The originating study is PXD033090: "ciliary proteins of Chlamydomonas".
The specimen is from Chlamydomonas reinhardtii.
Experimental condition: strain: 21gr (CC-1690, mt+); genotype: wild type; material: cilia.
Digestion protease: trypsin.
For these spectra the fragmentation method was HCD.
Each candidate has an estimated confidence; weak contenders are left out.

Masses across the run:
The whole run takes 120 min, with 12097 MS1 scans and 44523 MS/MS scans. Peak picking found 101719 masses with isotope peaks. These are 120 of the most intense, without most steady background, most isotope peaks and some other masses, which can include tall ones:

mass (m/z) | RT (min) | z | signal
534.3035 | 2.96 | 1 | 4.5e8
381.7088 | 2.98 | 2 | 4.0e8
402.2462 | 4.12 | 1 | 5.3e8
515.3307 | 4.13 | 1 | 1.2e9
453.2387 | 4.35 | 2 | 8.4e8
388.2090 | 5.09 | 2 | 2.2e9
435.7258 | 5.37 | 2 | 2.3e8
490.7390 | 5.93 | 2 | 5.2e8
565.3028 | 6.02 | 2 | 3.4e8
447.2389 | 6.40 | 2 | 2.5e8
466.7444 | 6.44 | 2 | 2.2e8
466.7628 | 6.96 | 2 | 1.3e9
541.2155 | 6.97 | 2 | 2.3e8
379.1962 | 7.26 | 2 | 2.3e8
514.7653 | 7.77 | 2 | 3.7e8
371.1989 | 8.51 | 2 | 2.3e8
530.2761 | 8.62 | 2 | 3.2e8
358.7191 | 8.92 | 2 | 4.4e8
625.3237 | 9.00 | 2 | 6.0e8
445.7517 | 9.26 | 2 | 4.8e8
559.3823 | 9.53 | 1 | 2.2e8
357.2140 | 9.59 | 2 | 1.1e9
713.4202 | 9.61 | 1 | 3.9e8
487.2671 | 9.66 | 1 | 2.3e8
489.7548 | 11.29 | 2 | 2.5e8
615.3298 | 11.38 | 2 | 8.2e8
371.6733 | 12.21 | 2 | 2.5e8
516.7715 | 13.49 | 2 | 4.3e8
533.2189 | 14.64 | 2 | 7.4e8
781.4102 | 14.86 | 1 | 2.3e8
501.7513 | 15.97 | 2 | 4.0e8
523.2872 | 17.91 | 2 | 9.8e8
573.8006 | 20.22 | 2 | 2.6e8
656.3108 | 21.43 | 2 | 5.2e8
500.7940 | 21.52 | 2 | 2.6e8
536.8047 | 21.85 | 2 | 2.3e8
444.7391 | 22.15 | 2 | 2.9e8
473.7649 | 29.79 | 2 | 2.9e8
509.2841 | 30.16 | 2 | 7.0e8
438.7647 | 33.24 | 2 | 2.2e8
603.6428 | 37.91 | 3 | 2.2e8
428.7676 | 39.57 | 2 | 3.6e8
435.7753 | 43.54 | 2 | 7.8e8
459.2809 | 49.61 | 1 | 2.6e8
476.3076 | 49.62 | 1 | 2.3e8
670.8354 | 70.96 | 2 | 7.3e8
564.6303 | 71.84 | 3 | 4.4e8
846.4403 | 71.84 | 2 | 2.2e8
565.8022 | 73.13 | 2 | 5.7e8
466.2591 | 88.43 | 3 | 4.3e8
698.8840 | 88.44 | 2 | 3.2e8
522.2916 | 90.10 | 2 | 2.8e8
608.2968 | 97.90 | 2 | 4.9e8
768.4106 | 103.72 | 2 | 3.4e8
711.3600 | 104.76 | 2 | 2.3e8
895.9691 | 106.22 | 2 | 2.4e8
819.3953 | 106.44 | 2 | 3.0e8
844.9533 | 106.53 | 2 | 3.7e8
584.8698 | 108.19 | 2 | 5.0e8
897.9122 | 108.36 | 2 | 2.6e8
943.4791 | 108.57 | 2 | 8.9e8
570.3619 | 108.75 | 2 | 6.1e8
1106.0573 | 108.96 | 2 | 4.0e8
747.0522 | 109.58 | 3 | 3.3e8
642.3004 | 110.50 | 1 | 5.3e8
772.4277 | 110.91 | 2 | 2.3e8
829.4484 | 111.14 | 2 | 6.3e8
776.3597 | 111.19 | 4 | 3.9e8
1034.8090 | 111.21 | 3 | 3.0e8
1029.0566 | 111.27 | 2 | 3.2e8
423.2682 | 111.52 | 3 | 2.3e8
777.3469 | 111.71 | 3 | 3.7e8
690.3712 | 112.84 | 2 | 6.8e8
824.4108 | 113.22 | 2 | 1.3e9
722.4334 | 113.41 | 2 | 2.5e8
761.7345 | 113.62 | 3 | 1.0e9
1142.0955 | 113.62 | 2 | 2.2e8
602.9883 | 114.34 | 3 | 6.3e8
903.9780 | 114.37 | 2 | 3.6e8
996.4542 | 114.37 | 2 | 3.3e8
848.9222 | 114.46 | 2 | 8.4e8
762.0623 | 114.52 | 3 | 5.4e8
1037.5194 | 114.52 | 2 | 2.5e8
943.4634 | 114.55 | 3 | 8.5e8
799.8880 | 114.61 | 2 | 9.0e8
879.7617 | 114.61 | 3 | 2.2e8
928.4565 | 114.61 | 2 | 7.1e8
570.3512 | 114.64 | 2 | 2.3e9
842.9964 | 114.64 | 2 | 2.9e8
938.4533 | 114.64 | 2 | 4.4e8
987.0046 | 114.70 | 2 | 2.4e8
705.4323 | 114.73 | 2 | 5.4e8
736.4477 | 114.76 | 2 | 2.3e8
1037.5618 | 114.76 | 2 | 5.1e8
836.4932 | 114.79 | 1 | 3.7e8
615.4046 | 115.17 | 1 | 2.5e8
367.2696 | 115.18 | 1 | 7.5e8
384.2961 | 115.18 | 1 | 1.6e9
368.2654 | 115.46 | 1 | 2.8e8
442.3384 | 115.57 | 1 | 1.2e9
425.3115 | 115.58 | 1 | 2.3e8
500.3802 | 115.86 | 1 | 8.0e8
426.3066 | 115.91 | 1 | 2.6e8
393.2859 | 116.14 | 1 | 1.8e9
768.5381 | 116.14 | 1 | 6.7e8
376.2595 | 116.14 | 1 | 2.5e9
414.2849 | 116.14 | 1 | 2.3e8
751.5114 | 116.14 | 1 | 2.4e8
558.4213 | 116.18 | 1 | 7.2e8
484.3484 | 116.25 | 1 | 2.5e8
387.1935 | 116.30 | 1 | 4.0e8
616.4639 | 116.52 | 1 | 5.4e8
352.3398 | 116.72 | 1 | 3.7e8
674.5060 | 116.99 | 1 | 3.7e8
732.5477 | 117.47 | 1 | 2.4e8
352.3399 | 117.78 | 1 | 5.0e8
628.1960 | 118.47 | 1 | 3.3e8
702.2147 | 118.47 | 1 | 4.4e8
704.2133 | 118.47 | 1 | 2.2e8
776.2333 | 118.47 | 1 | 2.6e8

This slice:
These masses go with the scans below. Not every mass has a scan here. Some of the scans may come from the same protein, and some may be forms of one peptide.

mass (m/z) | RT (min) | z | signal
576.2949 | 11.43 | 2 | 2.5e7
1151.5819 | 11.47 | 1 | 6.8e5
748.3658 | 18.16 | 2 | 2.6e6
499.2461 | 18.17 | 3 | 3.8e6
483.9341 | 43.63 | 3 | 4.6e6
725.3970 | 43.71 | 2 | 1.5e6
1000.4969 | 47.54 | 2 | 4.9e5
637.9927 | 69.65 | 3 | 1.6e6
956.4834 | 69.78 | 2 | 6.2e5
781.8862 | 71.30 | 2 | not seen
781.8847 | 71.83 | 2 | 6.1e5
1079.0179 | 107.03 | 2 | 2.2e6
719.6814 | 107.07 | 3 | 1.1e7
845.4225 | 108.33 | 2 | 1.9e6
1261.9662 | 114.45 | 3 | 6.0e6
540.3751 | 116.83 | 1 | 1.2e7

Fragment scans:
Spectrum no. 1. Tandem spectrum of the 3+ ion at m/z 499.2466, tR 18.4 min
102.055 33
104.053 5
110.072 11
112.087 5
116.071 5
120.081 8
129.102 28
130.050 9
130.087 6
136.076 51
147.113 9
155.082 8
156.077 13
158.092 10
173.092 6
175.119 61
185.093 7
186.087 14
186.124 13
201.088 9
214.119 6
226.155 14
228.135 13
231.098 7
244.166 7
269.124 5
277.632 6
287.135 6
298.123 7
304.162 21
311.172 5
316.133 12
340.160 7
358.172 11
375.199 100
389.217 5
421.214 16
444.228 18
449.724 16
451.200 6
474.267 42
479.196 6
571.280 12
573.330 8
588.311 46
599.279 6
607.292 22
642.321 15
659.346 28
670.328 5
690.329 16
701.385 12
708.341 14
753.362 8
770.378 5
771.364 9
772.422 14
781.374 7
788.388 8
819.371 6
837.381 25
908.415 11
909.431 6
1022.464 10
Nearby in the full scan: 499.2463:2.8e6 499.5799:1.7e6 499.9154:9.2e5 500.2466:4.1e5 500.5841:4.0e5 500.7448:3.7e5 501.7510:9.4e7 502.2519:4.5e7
Matched peaks: y1 +R = 175.119; y2 +E = 304.162; y3 +A = 375.199; y4 +V = 474.267; y5 +N = 588.311; y6 +A = 659.346; y7 +E = 788.388; b2 +KP = 226.155; b4 +SM = 444.228; b5 +Y = 607.292; b6 +T = 708.341; b7 +E = 837.381; b8 +A = 908.415; b9 +N = 1022.464; y1-NH3 = 158.092; y2-NH3 = 287.135; y3-NH3 = 358.172; y5-NH3 = 571.280; y6-NH3 = 642.321; y7-H2O = 770.378; y7-NH3 = 771.364; b6-H2O = 690.329; b7-H2O = 819.371; internal EA-CO = 173.092; internal PS = 185.093; internal AN = 186.087; internal NV-CO = 186.124; internal EA = 201.088; internal NV = 214.119; internal TE = 231.098; internal PSM-H2O = 298.123; internal PSM = 316.133; internal PSMY = 479.196; Imm-E = 102.055; Imm-M = 104.053; Imm-R-NH3 = 112.087; Imm-Y = 136.076
What it could be: {"KPSMYTEANVAER": 0.99}
Source protein: Uncharacterized protein (CHLRE_13g573500v5, A8HSW0)

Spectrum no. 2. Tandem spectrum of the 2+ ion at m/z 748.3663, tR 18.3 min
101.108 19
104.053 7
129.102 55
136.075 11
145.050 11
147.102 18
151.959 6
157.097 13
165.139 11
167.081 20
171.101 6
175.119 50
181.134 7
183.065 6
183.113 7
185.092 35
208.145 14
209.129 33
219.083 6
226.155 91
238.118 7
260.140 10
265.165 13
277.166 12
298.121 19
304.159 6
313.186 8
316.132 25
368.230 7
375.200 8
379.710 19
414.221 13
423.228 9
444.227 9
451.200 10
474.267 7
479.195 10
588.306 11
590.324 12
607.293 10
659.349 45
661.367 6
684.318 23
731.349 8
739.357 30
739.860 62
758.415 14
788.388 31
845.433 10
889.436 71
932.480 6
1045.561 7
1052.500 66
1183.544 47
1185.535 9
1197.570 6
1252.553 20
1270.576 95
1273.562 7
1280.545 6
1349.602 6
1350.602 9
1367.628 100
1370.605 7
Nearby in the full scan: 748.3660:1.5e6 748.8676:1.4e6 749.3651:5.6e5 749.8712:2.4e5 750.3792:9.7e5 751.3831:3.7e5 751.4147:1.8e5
The same neutral mass as scan 1, at another charge and at about the same time. The peaks in common include that scan's b5, y1, y2, y3, y4, y5, y6 and y7.
Matched peaks: y1 +R = 175.119; y2 +E = 304.159; y3 +A = 375.200; y4 +V = 474.267; y5 +N = 588.306; y6 +A = 659.349; y7 +E = 788.388; y8 +T = 889.436; y9 +Y = 1052.500; y10 +M = 1183.544; y11 +S = 1270.576; y12 +P = 1367.628; y12++ = 684.318; b2 +KP = 226.155; b3 +S = 313.186; b4 +M = 444.227; b5 +Y = 607.293; y11-H2O = 1252.553; y12-H2O = 1349.602; y12-NH3 = 1350.602; b2-H2O = 208.145; b2-NH3 = 209.129; a1 = 101.108; precursor-H2O++ = 739.357; precursor-NH3++ = 739.860; internal PS-CO = 157.097; internal PS-H2O = 167.081; internal PS = 185.092; internal PSM-H2O = 298.121; internal PSM = 316.132; internal PSMY = 479.195; Imm-M = 104.053; Imm-Y = 136.075
What it could be: {"KPSMYTEANVAER": 0.99}
Source protein: Uncharacterized protein (CHLRE_13g573500v5, A8HSW0)

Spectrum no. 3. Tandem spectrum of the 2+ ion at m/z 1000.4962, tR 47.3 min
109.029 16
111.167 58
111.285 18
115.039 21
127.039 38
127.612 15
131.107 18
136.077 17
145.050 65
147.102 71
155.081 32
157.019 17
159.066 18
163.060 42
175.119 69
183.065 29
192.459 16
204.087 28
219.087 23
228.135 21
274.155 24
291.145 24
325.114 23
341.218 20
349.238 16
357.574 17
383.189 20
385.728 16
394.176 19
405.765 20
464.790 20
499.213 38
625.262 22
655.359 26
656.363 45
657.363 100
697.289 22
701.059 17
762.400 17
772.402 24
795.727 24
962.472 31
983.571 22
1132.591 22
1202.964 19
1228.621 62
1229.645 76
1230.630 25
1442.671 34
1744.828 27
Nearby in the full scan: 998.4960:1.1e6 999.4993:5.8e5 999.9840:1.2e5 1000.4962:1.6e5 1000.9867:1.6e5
Matched peaks: -
What it could be: no peptide assigned

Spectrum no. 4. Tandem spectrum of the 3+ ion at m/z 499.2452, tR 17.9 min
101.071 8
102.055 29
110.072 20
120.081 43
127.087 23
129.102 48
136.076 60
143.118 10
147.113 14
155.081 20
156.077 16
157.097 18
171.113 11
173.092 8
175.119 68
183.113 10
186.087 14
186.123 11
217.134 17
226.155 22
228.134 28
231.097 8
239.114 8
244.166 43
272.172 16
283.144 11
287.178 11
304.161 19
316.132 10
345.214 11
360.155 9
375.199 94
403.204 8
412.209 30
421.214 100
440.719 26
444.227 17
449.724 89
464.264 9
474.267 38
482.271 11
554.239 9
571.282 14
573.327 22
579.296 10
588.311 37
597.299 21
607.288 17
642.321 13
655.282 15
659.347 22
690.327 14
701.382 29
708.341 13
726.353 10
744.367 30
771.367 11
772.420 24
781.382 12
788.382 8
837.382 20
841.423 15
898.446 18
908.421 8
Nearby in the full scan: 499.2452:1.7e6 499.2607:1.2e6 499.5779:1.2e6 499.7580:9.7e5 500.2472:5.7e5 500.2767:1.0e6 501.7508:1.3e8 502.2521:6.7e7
Same precursor as scan 1. Recurring here: scan 1's b7, b8, y1, y2, y3, y4, y5 and y6.
Matched peaks: y1 +R = 175.119; y2 +E = 304.161; y3 +A = 375.199; y4 +V = 474.267; y5 +N = 588.311; y6 +A = 659.347; b2 +KP = 226.155; b3++ +S = 157.097; b4 +M = 444.227; b5 +Y = 607.288; b6 +T = 708.341; b7 +E = 837.382; b8 +A = 908.421; y5-NH3 = 571.282; y6-NH3 = 642.321; y7-NH3 = 771.367; b6-H2O = 690.327; a5 = 579.296; internal PSM = 316.132; Imm-E = 102.055; Imm-Y = 136.076
What it could be: {"KPSMYTEANVAER": 0.99}
Source protein: Uncharacterized protein (CHLRE_13g573500v5, A8HSW0)
Likely also present: VGPFDHTPK [z=2] - y1 = 147.113; y2 = 244.166; y3 = 345.214; y4 = 482.271; y5 = 597.299; y6 = 744.367; y7 = 841.423; y8 = 898.446

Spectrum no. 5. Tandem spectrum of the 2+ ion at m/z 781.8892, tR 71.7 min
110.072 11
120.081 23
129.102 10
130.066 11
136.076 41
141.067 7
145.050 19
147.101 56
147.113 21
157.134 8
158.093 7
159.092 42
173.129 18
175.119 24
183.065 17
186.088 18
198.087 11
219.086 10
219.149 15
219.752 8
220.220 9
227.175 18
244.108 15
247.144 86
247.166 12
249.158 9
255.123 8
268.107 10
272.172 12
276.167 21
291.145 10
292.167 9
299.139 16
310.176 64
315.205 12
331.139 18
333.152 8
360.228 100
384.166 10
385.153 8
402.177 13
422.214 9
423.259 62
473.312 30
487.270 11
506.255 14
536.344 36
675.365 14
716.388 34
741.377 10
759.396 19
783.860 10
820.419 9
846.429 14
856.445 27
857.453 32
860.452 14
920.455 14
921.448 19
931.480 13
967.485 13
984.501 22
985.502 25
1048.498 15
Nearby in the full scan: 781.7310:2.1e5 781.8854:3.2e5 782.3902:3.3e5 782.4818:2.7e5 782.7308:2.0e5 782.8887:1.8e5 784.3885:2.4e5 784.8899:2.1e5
Matched peaks: y1 +R = 175.119; y2 +T = 276.167; y4 +TE = 506.255; y6 +PL = 716.388; y8 +GM(+15.99) = 920.455; y9 +Q = 1048.498; b2 +WG = 244.108; b3 +S = 331.139; b4 +A = 402.177; y1-NH3 = 158.093; b4-H2O = 384.166; Imm-W = 159.092
What it could be: {"WGSAIQGM(+15.99)PLTETR": 0.99}
Source protein: Uncharacterized protein (CHLRE_13g573500v5, A8HSW0)

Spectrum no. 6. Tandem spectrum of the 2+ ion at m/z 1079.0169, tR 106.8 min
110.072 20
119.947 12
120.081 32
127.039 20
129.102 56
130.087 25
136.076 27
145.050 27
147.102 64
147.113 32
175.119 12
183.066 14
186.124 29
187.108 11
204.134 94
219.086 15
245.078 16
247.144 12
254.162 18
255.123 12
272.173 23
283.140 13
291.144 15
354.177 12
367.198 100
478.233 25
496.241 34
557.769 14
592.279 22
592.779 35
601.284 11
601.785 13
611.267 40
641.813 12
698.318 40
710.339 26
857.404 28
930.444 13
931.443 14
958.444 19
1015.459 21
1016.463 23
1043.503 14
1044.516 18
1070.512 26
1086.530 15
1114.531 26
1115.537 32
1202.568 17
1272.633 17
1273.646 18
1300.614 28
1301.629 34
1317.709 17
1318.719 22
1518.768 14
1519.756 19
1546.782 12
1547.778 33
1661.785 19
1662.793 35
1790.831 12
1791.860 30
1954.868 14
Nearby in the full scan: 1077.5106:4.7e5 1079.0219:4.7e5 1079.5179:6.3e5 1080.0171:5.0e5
Matched peaks: y1 +K = 147.113; y2 +G = 204.134; y3 +Y = 367.198; y4 +E = 496.241; y5 +D = 611.267; y6 +V = 710.339; y7 +F = 857.404; y9 +SV = 1043.503; b2 +RP = 254.162; b7 = 698.318; b9 +PY = 958.444; b10 +G = 1015.459; b11 +V = 1114.531; b11++ = 557.769; b12++ +S = 601.284; b13 +V = 1300.614; b15 +FV = 1546.782; b16 +D = 1661.785; b17 +E = 1790.831; y1-H2O = 129.102; y1-NH3 = 130.087; y2-H2O = 186.124; y2-NH3 = 187.108; y4-H2O = 478.233; b12-H2O++ = 592.279; b12-NH3++ = 592.779; b13-H2O++ = 641.813; a9 = 930.444; a11 = 1086.530; a13 = 1272.633; a15 = 1518.768; precursor-NH3++ = 1070.512; internal DE = 245.078; internal VF = 247.144; Imm-F = 120.081; Imm-Y = 136.076; b12++ iso1 = 601.785; a9 iso1 = 931.443; b10 iso1 = 1016.463; y9 iso1 = 1044.516; b11 iso1 = 1115.537; a13 iso1 = 1273.646; b13 iso1 = 1301.629; b16 iso1 = 1662.793
What it could be: {"RPGESGNPYGVSVFVDEYGK": 0.99}
Source protein: Uncharacterized protein (CHLRE_13g573500v5, A8HSW0)

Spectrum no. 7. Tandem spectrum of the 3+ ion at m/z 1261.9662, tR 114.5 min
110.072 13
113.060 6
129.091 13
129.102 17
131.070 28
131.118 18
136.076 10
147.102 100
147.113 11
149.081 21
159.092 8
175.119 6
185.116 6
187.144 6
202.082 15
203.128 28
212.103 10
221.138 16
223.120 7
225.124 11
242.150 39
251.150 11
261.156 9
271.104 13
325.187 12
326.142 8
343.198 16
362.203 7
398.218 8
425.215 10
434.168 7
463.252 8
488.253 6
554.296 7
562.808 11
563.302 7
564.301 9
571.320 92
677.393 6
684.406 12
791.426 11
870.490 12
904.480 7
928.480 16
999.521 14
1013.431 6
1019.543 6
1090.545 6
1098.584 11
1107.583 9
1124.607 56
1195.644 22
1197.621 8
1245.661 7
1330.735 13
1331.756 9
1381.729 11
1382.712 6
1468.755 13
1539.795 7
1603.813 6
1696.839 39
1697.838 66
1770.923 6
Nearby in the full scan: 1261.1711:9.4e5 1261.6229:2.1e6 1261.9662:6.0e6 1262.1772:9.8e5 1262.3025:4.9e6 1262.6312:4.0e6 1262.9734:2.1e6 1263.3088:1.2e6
Matched peaks: y1 +K = 147.113; y2 +N = 261.156; y3 +T = 362.203; y4 +T = 463.252; y5 +T = 564.301; y7 +NL = 791.426; y8 +H = 928.480; y10 +PV = 1124.607; y10++ = 562.808; y11 +A = 1195.644; y12 +W = 1381.729; y13 +S = 1468.755; y14 +A = 1539.795; y21++ = 1090.545; b2 +LQ = 242.150; b3 +T = 343.198; b14 = 1603.813; y1-H2O = 129.102; y10-NH3 = 1107.583; y10-NH3++ = 554.296; b2-NH3 = 225.124; b3-H2O = 325.187; b4-H2O = 488.253; Imm-H = 110.072; Imm-Y = 136.076; Imm-W = 159.092
What it could be: {"LQTYGLADNIHYTIGPNAATEASWAPVHNLTTTNK selected as M+1": 0.90}
Source protein: Uncharacterized protein (CHLRE_13g573500v5, A8HSW0)

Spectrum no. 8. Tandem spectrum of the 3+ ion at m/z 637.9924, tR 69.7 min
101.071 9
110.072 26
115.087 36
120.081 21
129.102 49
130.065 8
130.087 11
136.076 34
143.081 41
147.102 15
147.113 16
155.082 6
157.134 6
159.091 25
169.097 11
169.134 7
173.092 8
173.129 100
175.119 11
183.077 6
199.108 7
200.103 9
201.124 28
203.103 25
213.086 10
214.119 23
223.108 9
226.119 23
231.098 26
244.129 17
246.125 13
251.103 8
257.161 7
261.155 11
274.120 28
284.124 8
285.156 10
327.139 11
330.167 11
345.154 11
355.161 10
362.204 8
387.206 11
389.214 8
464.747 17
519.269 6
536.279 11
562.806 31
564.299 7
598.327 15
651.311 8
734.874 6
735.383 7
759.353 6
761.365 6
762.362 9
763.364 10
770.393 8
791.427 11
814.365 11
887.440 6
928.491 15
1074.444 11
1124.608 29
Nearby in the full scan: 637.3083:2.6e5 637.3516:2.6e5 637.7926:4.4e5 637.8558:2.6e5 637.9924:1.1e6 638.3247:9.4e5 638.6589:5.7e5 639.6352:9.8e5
Matched peaks: y1 +K = 147.113; y2 +N = 261.155; y3 +T = 362.204; y5 +TT = 564.299; y7 +NL = 791.427; y8 +H = 928.491; y8++ = 464.747; y10 +PV = 1124.608; y10++ = 562.806; y11++ +A = 598.327; y13++ +SW = 734.874; y14++ +A = 770.393; b2 +AA = 143.081; b3 +T = 244.129; y1-H2O = 129.102; y1-NH3 = 130.087; y3-NH3++ = 173.092; b3-H2O = 226.119; b4-H2O = 355.161; a2 = 115.087; internal ASW = 345.154; Imm-H = 110.072; Imm-W = 159.091
What it could be: {"AATEASWAPVHNLTTTNK": 0.99}
Source protein: Uncharacterized protein (CHLRE_13g573500v5, A8HSW0)

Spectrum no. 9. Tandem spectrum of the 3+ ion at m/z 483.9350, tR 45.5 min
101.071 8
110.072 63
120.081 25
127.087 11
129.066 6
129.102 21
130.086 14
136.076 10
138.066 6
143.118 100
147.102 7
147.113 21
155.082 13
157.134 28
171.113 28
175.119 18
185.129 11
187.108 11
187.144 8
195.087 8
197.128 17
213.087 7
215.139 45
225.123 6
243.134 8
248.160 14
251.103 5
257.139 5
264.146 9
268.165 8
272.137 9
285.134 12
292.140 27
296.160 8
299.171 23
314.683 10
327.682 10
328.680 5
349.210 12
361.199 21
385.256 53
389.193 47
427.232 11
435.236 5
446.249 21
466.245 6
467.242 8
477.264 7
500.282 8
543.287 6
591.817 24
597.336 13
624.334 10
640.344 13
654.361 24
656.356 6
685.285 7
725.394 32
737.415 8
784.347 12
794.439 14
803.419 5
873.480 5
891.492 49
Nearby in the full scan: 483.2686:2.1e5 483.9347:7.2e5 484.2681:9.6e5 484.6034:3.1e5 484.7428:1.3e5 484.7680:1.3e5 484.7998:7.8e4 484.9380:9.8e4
Matched peaks: y1 +K = 147.113; y2 +T = 248.160; y3 +T = 349.210; y4 +Q = 477.264; y5 +F = 624.334; y6 +L = 737.415; y7 +G = 794.439; y8 +P = 891.492; y8++ = 446.249; y10++ +GH = 543.287; y11++ +P = 591.817; y12++ +P = 640.344; y12+++ = 427.232; b2 +AV = 171.113; b3 +P = 268.165; b7 = 656.356; b7++ = 328.680; y1-H2O = 129.102; y1-NH3 = 130.086; y8-H2O = 873.480; a2 = 143.118; precursor++ = 725.394; internal PG-CO = 127.087; internal PG = 155.082; internal GH = 195.087; internal VP = 197.128; internal PGH = 292.140; internal PPGH = 389.193; Imm-Q = 101.071; Imm-H = 110.072; Imm-F = 120.081
What it could be: {"AVPPGHPGLFQTTK": 0.99}
Source protein: Uncharacterized protein (CHLRE_13g573500v5, A8HSW0)

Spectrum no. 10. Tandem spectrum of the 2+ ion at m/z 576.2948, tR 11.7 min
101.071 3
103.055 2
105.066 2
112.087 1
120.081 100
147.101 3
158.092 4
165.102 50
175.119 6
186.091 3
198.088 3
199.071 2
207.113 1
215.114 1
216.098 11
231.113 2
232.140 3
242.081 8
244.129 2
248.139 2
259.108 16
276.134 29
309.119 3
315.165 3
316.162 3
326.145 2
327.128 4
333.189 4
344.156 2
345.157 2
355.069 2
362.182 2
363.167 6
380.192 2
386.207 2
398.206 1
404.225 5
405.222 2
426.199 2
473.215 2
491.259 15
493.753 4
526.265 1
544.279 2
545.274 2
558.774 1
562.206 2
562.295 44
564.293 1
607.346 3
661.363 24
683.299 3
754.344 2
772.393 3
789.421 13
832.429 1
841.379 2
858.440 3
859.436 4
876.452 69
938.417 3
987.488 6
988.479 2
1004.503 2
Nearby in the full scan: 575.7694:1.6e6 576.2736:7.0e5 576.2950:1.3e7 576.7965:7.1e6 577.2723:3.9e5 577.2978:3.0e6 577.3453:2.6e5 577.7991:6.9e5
Matched peaks: y1 +R = 175.119; y2 +G = 232.140; y3 +T = 333.189; y4 +A = 404.225; y5 +S = 491.259; y6 +A = 562.295; y7 +V = 661.363; y8 +Q = 789.421; y9 +S = 876.452; y10 +Q = 1004.503; b2 +FQ = 276.134; b3 +S = 363.167; y1-NH3 = 158.092; y2-NH3 = 215.114; y3-NH3 = 316.162; y6-H2O = 544.279; y8-NH3 = 772.393; y9-H2O = 858.440; y10-NH3 = 987.488; y10-H2O++ = 493.753; b2-NH3 = 259.108; b3-H2O = 345.157; b4-H2O = 473.215; a2 = 248.139; internal QS-H2O = 198.088; internal QS = 216.098; internal SQV = 315.165; internal QSQ-H2O = 326.145; internal QSQ = 344.156; Imm-Q = 101.071; Imm-R-NH3 = 112.087; Imm-F = 120.081; y9-H2O iso1 = 859.436
What it could be: {"FQSQVASATGR": 0.99}
Source protein: Uncharacterized protein (CHLRE_13g573500v5, A8HSW0)

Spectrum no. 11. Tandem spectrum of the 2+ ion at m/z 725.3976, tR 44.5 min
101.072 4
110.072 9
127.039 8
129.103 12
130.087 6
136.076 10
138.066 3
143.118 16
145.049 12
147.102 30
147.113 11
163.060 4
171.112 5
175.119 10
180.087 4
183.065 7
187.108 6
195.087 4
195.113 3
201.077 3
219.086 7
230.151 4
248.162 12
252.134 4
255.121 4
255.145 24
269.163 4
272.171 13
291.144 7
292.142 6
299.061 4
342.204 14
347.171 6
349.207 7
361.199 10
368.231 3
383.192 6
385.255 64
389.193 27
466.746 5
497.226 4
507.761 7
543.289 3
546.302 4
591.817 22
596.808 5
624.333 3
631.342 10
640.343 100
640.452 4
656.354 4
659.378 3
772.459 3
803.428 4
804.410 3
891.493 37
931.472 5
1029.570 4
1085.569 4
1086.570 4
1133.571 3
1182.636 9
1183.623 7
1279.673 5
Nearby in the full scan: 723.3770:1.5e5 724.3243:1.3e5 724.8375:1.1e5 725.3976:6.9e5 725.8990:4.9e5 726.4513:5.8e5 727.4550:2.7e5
The same neutral mass as scan 9, at another charge. Shared peaks include scan 9's y1, y2, y3, y5, y8, y10++, y11++ and y12++.
Matched peaks: y1 +K = 147.113; y2 +T = 248.162; y3 +T = 349.207; y5 +FQ = 624.333; y8 +PGL = 891.493; y10 +GH = 1085.569; y10++ = 543.289; y11 +P = 1182.636; y11++ = 591.817; y12 +P = 1279.673; y12++ = 640.343; b2 +AV = 171.112; b7 = 656.354; y1-H2O = 129.103; y1-NH3 = 130.087; y2-H2O = 230.151; y12-H2O++ = 631.342; a2 = 143.118; internal GH = 195.087; internal PP = 195.113; internal PPG = 252.134; internal PGH = 292.142; internal PPGH = 389.193; Imm-Q = 101.072; Imm-H = 110.072; y10 iso1 = 1086.570
What it could be: {"AVPPGHPGLFQTTK": 0.99}
Source protein: Uncharacterized protein (CHLRE_13g573500v5, A8HSW0)

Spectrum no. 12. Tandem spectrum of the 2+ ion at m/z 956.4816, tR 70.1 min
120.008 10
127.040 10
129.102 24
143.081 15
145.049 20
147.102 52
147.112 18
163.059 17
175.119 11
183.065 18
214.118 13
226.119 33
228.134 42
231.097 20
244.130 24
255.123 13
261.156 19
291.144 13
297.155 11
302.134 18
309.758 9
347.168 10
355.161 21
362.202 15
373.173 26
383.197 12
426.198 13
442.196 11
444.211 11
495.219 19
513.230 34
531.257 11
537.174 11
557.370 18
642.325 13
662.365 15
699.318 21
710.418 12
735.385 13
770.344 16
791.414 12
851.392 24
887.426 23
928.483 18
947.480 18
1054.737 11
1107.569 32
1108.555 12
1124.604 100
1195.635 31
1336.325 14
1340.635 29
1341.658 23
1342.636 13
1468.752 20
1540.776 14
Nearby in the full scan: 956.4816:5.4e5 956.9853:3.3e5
The same neutral mass as scan 8, at another charge and at about the same time. The peaks in common include scan 8's b2, b3, y1, y2, y3, y7, y8 and y10.
Matched peaks: y1 +K = 147.112; y2 +N = 261.156; y3 +T = 362.202; y7 = 791.414; y8 +H = 928.483; y10 +PV = 1124.604; y11 +A = 1195.635; y13 +SW = 1468.752; b2 +AA = 143.081; b3 +T = 244.130; b4 +E = 373.173; b5 +A = 444.211; y1-H2O = 129.102; y10-NH3 = 1107.569; b3-H2O = 226.119; b4-H2O = 355.161; b5-H2O = 426.198; b6-H2O = 513.230; b7-H2O = 699.318; b8-H2O = 770.344; precursor-H2O++ = 947.480; internal NL = 228.134; internal TE = 231.097; internal ATE = 302.134; internal PVHNLT = 662.365
What it could be: {"AATEASWAPVHNLTTTNK": 0.99}
Source protein: Uncharacterized protein (CHLRE_13g573500v5, A8HSW0)

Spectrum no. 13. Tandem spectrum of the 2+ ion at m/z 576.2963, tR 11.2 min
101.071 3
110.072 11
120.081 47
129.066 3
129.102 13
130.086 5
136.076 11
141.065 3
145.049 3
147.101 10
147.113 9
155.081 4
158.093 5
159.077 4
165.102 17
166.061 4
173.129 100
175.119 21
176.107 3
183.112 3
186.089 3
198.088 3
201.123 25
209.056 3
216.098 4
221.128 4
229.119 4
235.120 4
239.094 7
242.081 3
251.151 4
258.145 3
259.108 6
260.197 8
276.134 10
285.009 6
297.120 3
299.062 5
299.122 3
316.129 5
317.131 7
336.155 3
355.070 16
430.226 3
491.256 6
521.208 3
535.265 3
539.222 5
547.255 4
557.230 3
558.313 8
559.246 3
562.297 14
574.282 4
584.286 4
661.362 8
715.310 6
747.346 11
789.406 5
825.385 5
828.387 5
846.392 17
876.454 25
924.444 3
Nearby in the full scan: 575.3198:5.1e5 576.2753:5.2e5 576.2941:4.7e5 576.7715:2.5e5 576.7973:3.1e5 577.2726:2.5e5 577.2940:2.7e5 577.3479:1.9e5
Same precursor as scan 10. The peaks in common include scan 10's b2, y1, y5, y6, y7 and y9.
Matched peaks: y1 +R = 175.119; y5 = 491.256; y6 +A = 562.297; y7 +V = 661.362; y9 +SQ = 876.454; b2 +FQ = 276.134; y1-NH3 = 158.093; b2-NH3 = 259.108; internal VAS = 258.145; Imm-Q = 101.071; Imm-F = 120.081
What it could be: {"FQSQVASATGR": 0.99}
Source protein: Uncharacterized protein (CHLRE_13g573500v5, A8HSW0)

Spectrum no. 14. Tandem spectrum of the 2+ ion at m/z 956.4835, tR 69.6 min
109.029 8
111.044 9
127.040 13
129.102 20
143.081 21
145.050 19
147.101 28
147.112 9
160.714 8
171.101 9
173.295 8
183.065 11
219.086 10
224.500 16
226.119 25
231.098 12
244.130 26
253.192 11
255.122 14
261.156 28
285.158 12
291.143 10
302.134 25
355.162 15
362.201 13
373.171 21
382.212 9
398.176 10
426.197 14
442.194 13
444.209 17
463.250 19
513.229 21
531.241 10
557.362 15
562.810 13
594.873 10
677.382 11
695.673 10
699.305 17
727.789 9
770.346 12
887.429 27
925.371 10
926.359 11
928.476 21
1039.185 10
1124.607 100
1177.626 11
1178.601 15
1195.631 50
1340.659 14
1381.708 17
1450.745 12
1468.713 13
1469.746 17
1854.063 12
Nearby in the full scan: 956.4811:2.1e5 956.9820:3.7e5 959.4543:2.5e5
Same neutral mass as scan 8, in a different charge state and at about the same time. The peaks in common include that scan's b2, b3, y1, y2, y3, y8, y10 and y10++.
Matched peaks: y1 +K = 147.112; y2 +N = 261.156; y3 +T = 362.201; y4 +T = 463.250; y6 +LT = 677.382; y8 +HN = 928.476; y10 +PV = 1124.607; y10++ = 562.810; y11 +A = 1195.631; y12 +W = 1381.708; b2 +AA = 143.081; b3 +T = 244.130; b4 +E = 373.171; b5 +A = 444.209; b6 +S = 531.241; y1-H2O = 129.102; y11-H2O = 1177.626; y11-NH3 = 1178.601; y13-H2O = 1450.745; b3-H2O = 226.119; b4-H2O = 355.162; b5-H2O = 426.197; b6-H2O = 513.229; b7-H2O = 699.305; b8-H2O = 770.346; internal TE = 231.098; internal ATE = 302.134
What it could be: {"AATEASWAPVHNLTTTNK": 0.99}
Source protein: Uncharacterized protein (CHLRE_13g573500v5, A8HSW0)

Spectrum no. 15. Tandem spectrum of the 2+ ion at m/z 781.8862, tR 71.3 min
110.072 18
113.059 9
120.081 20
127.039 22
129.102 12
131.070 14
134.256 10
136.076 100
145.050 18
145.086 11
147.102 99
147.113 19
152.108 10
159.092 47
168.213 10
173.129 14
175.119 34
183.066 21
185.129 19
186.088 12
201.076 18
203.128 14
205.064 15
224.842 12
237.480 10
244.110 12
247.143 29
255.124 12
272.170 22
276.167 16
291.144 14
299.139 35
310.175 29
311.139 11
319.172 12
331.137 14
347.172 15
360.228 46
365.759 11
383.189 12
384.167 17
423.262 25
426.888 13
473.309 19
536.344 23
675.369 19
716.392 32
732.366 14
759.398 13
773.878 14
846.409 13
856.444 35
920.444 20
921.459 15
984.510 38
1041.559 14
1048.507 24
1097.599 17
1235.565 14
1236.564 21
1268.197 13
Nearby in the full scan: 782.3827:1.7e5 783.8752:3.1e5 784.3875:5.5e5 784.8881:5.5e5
The same precursor as scan 5 and at about the same time. Recurring here: scan 5's b2, b3, y1, y2, y6, y8 and y9.
Matched peaks: y1 +R = 175.119; y2 +T = 276.167; y6 = 716.392; y8 +GM(+15.99) = 920.444; y9 +Q = 1048.507; b2 +WG = 244.110; b3 +S = 331.137; y7-NH3 = 846.409; y9-CH4SO = 984.510; y10-CH4SO = 1097.599; b4-H2O = 384.167; Imm-W = 159.092
What it could be: {"WGSAIQGM(+15.99)PLTETR": 0.99}
Source protein: Uncharacterized protein (CHLRE_13g573500v5, A8HSW0)

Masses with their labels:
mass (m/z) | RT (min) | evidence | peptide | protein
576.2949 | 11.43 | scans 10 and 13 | FQSQVASATGR | Uncharacterized protein (A8HSW0)
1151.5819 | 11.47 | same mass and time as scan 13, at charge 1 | FQSQVASATGR | Uncharacterized protein (A8HSW0)
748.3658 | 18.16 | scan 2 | KPSMYTEANVAER | Uncharacterized protein (A8HSW0)
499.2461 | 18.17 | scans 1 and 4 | KPSMYTEANVAER | Uncharacterized protein (A8HSW0)
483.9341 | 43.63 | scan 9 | AVPPGHPGLFQTTK | Uncharacterized protein (A8HSW0)
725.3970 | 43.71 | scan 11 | AVPPGHPGLFQTTK | Uncharacterized protein (A8HSW0)
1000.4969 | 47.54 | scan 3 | unknown | -
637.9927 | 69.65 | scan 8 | AATEASWAPVHNLTTTNK | Uncharacterized protein (A8HSW0)
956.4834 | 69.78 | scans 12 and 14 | AATEASWAPVHNLTTTNK | Uncharacterized protein (A8HSW0)
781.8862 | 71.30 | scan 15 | WGSAIQGM(+15.99)PLTETR | Uncharacterized protein (A8HSW0)
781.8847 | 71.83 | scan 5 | WGSAIQGM(+15.99)PLTETR | Uncharacterized protein (A8HSW0)
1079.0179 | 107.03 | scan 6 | RPGESGNPYGVSVFVDEYGK | Uncharacterized protein (A8HSW0)
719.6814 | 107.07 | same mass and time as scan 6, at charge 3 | RPGESGNPYGVSVFVDEYGK | Uncharacterized protein (A8HSW0)
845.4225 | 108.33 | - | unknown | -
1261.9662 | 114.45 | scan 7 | LQTYGLADNIHYTIGPNAATEASWAPVHNLTTTNK selected as M+1 | Uncharacterized protein (A8HSW0)
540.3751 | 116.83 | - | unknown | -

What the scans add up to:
- Scans 1, 2, 4, 5, 6, 7, 8, 9, 10, 11, 12, 13, 14 and 15: 7 peptides of Uncharacterized protein (CHLRE_13g573500v5, A8HSW0). These scans cover residues 31-41, 56-69, 87-134 and 193-226 of its 235 residues.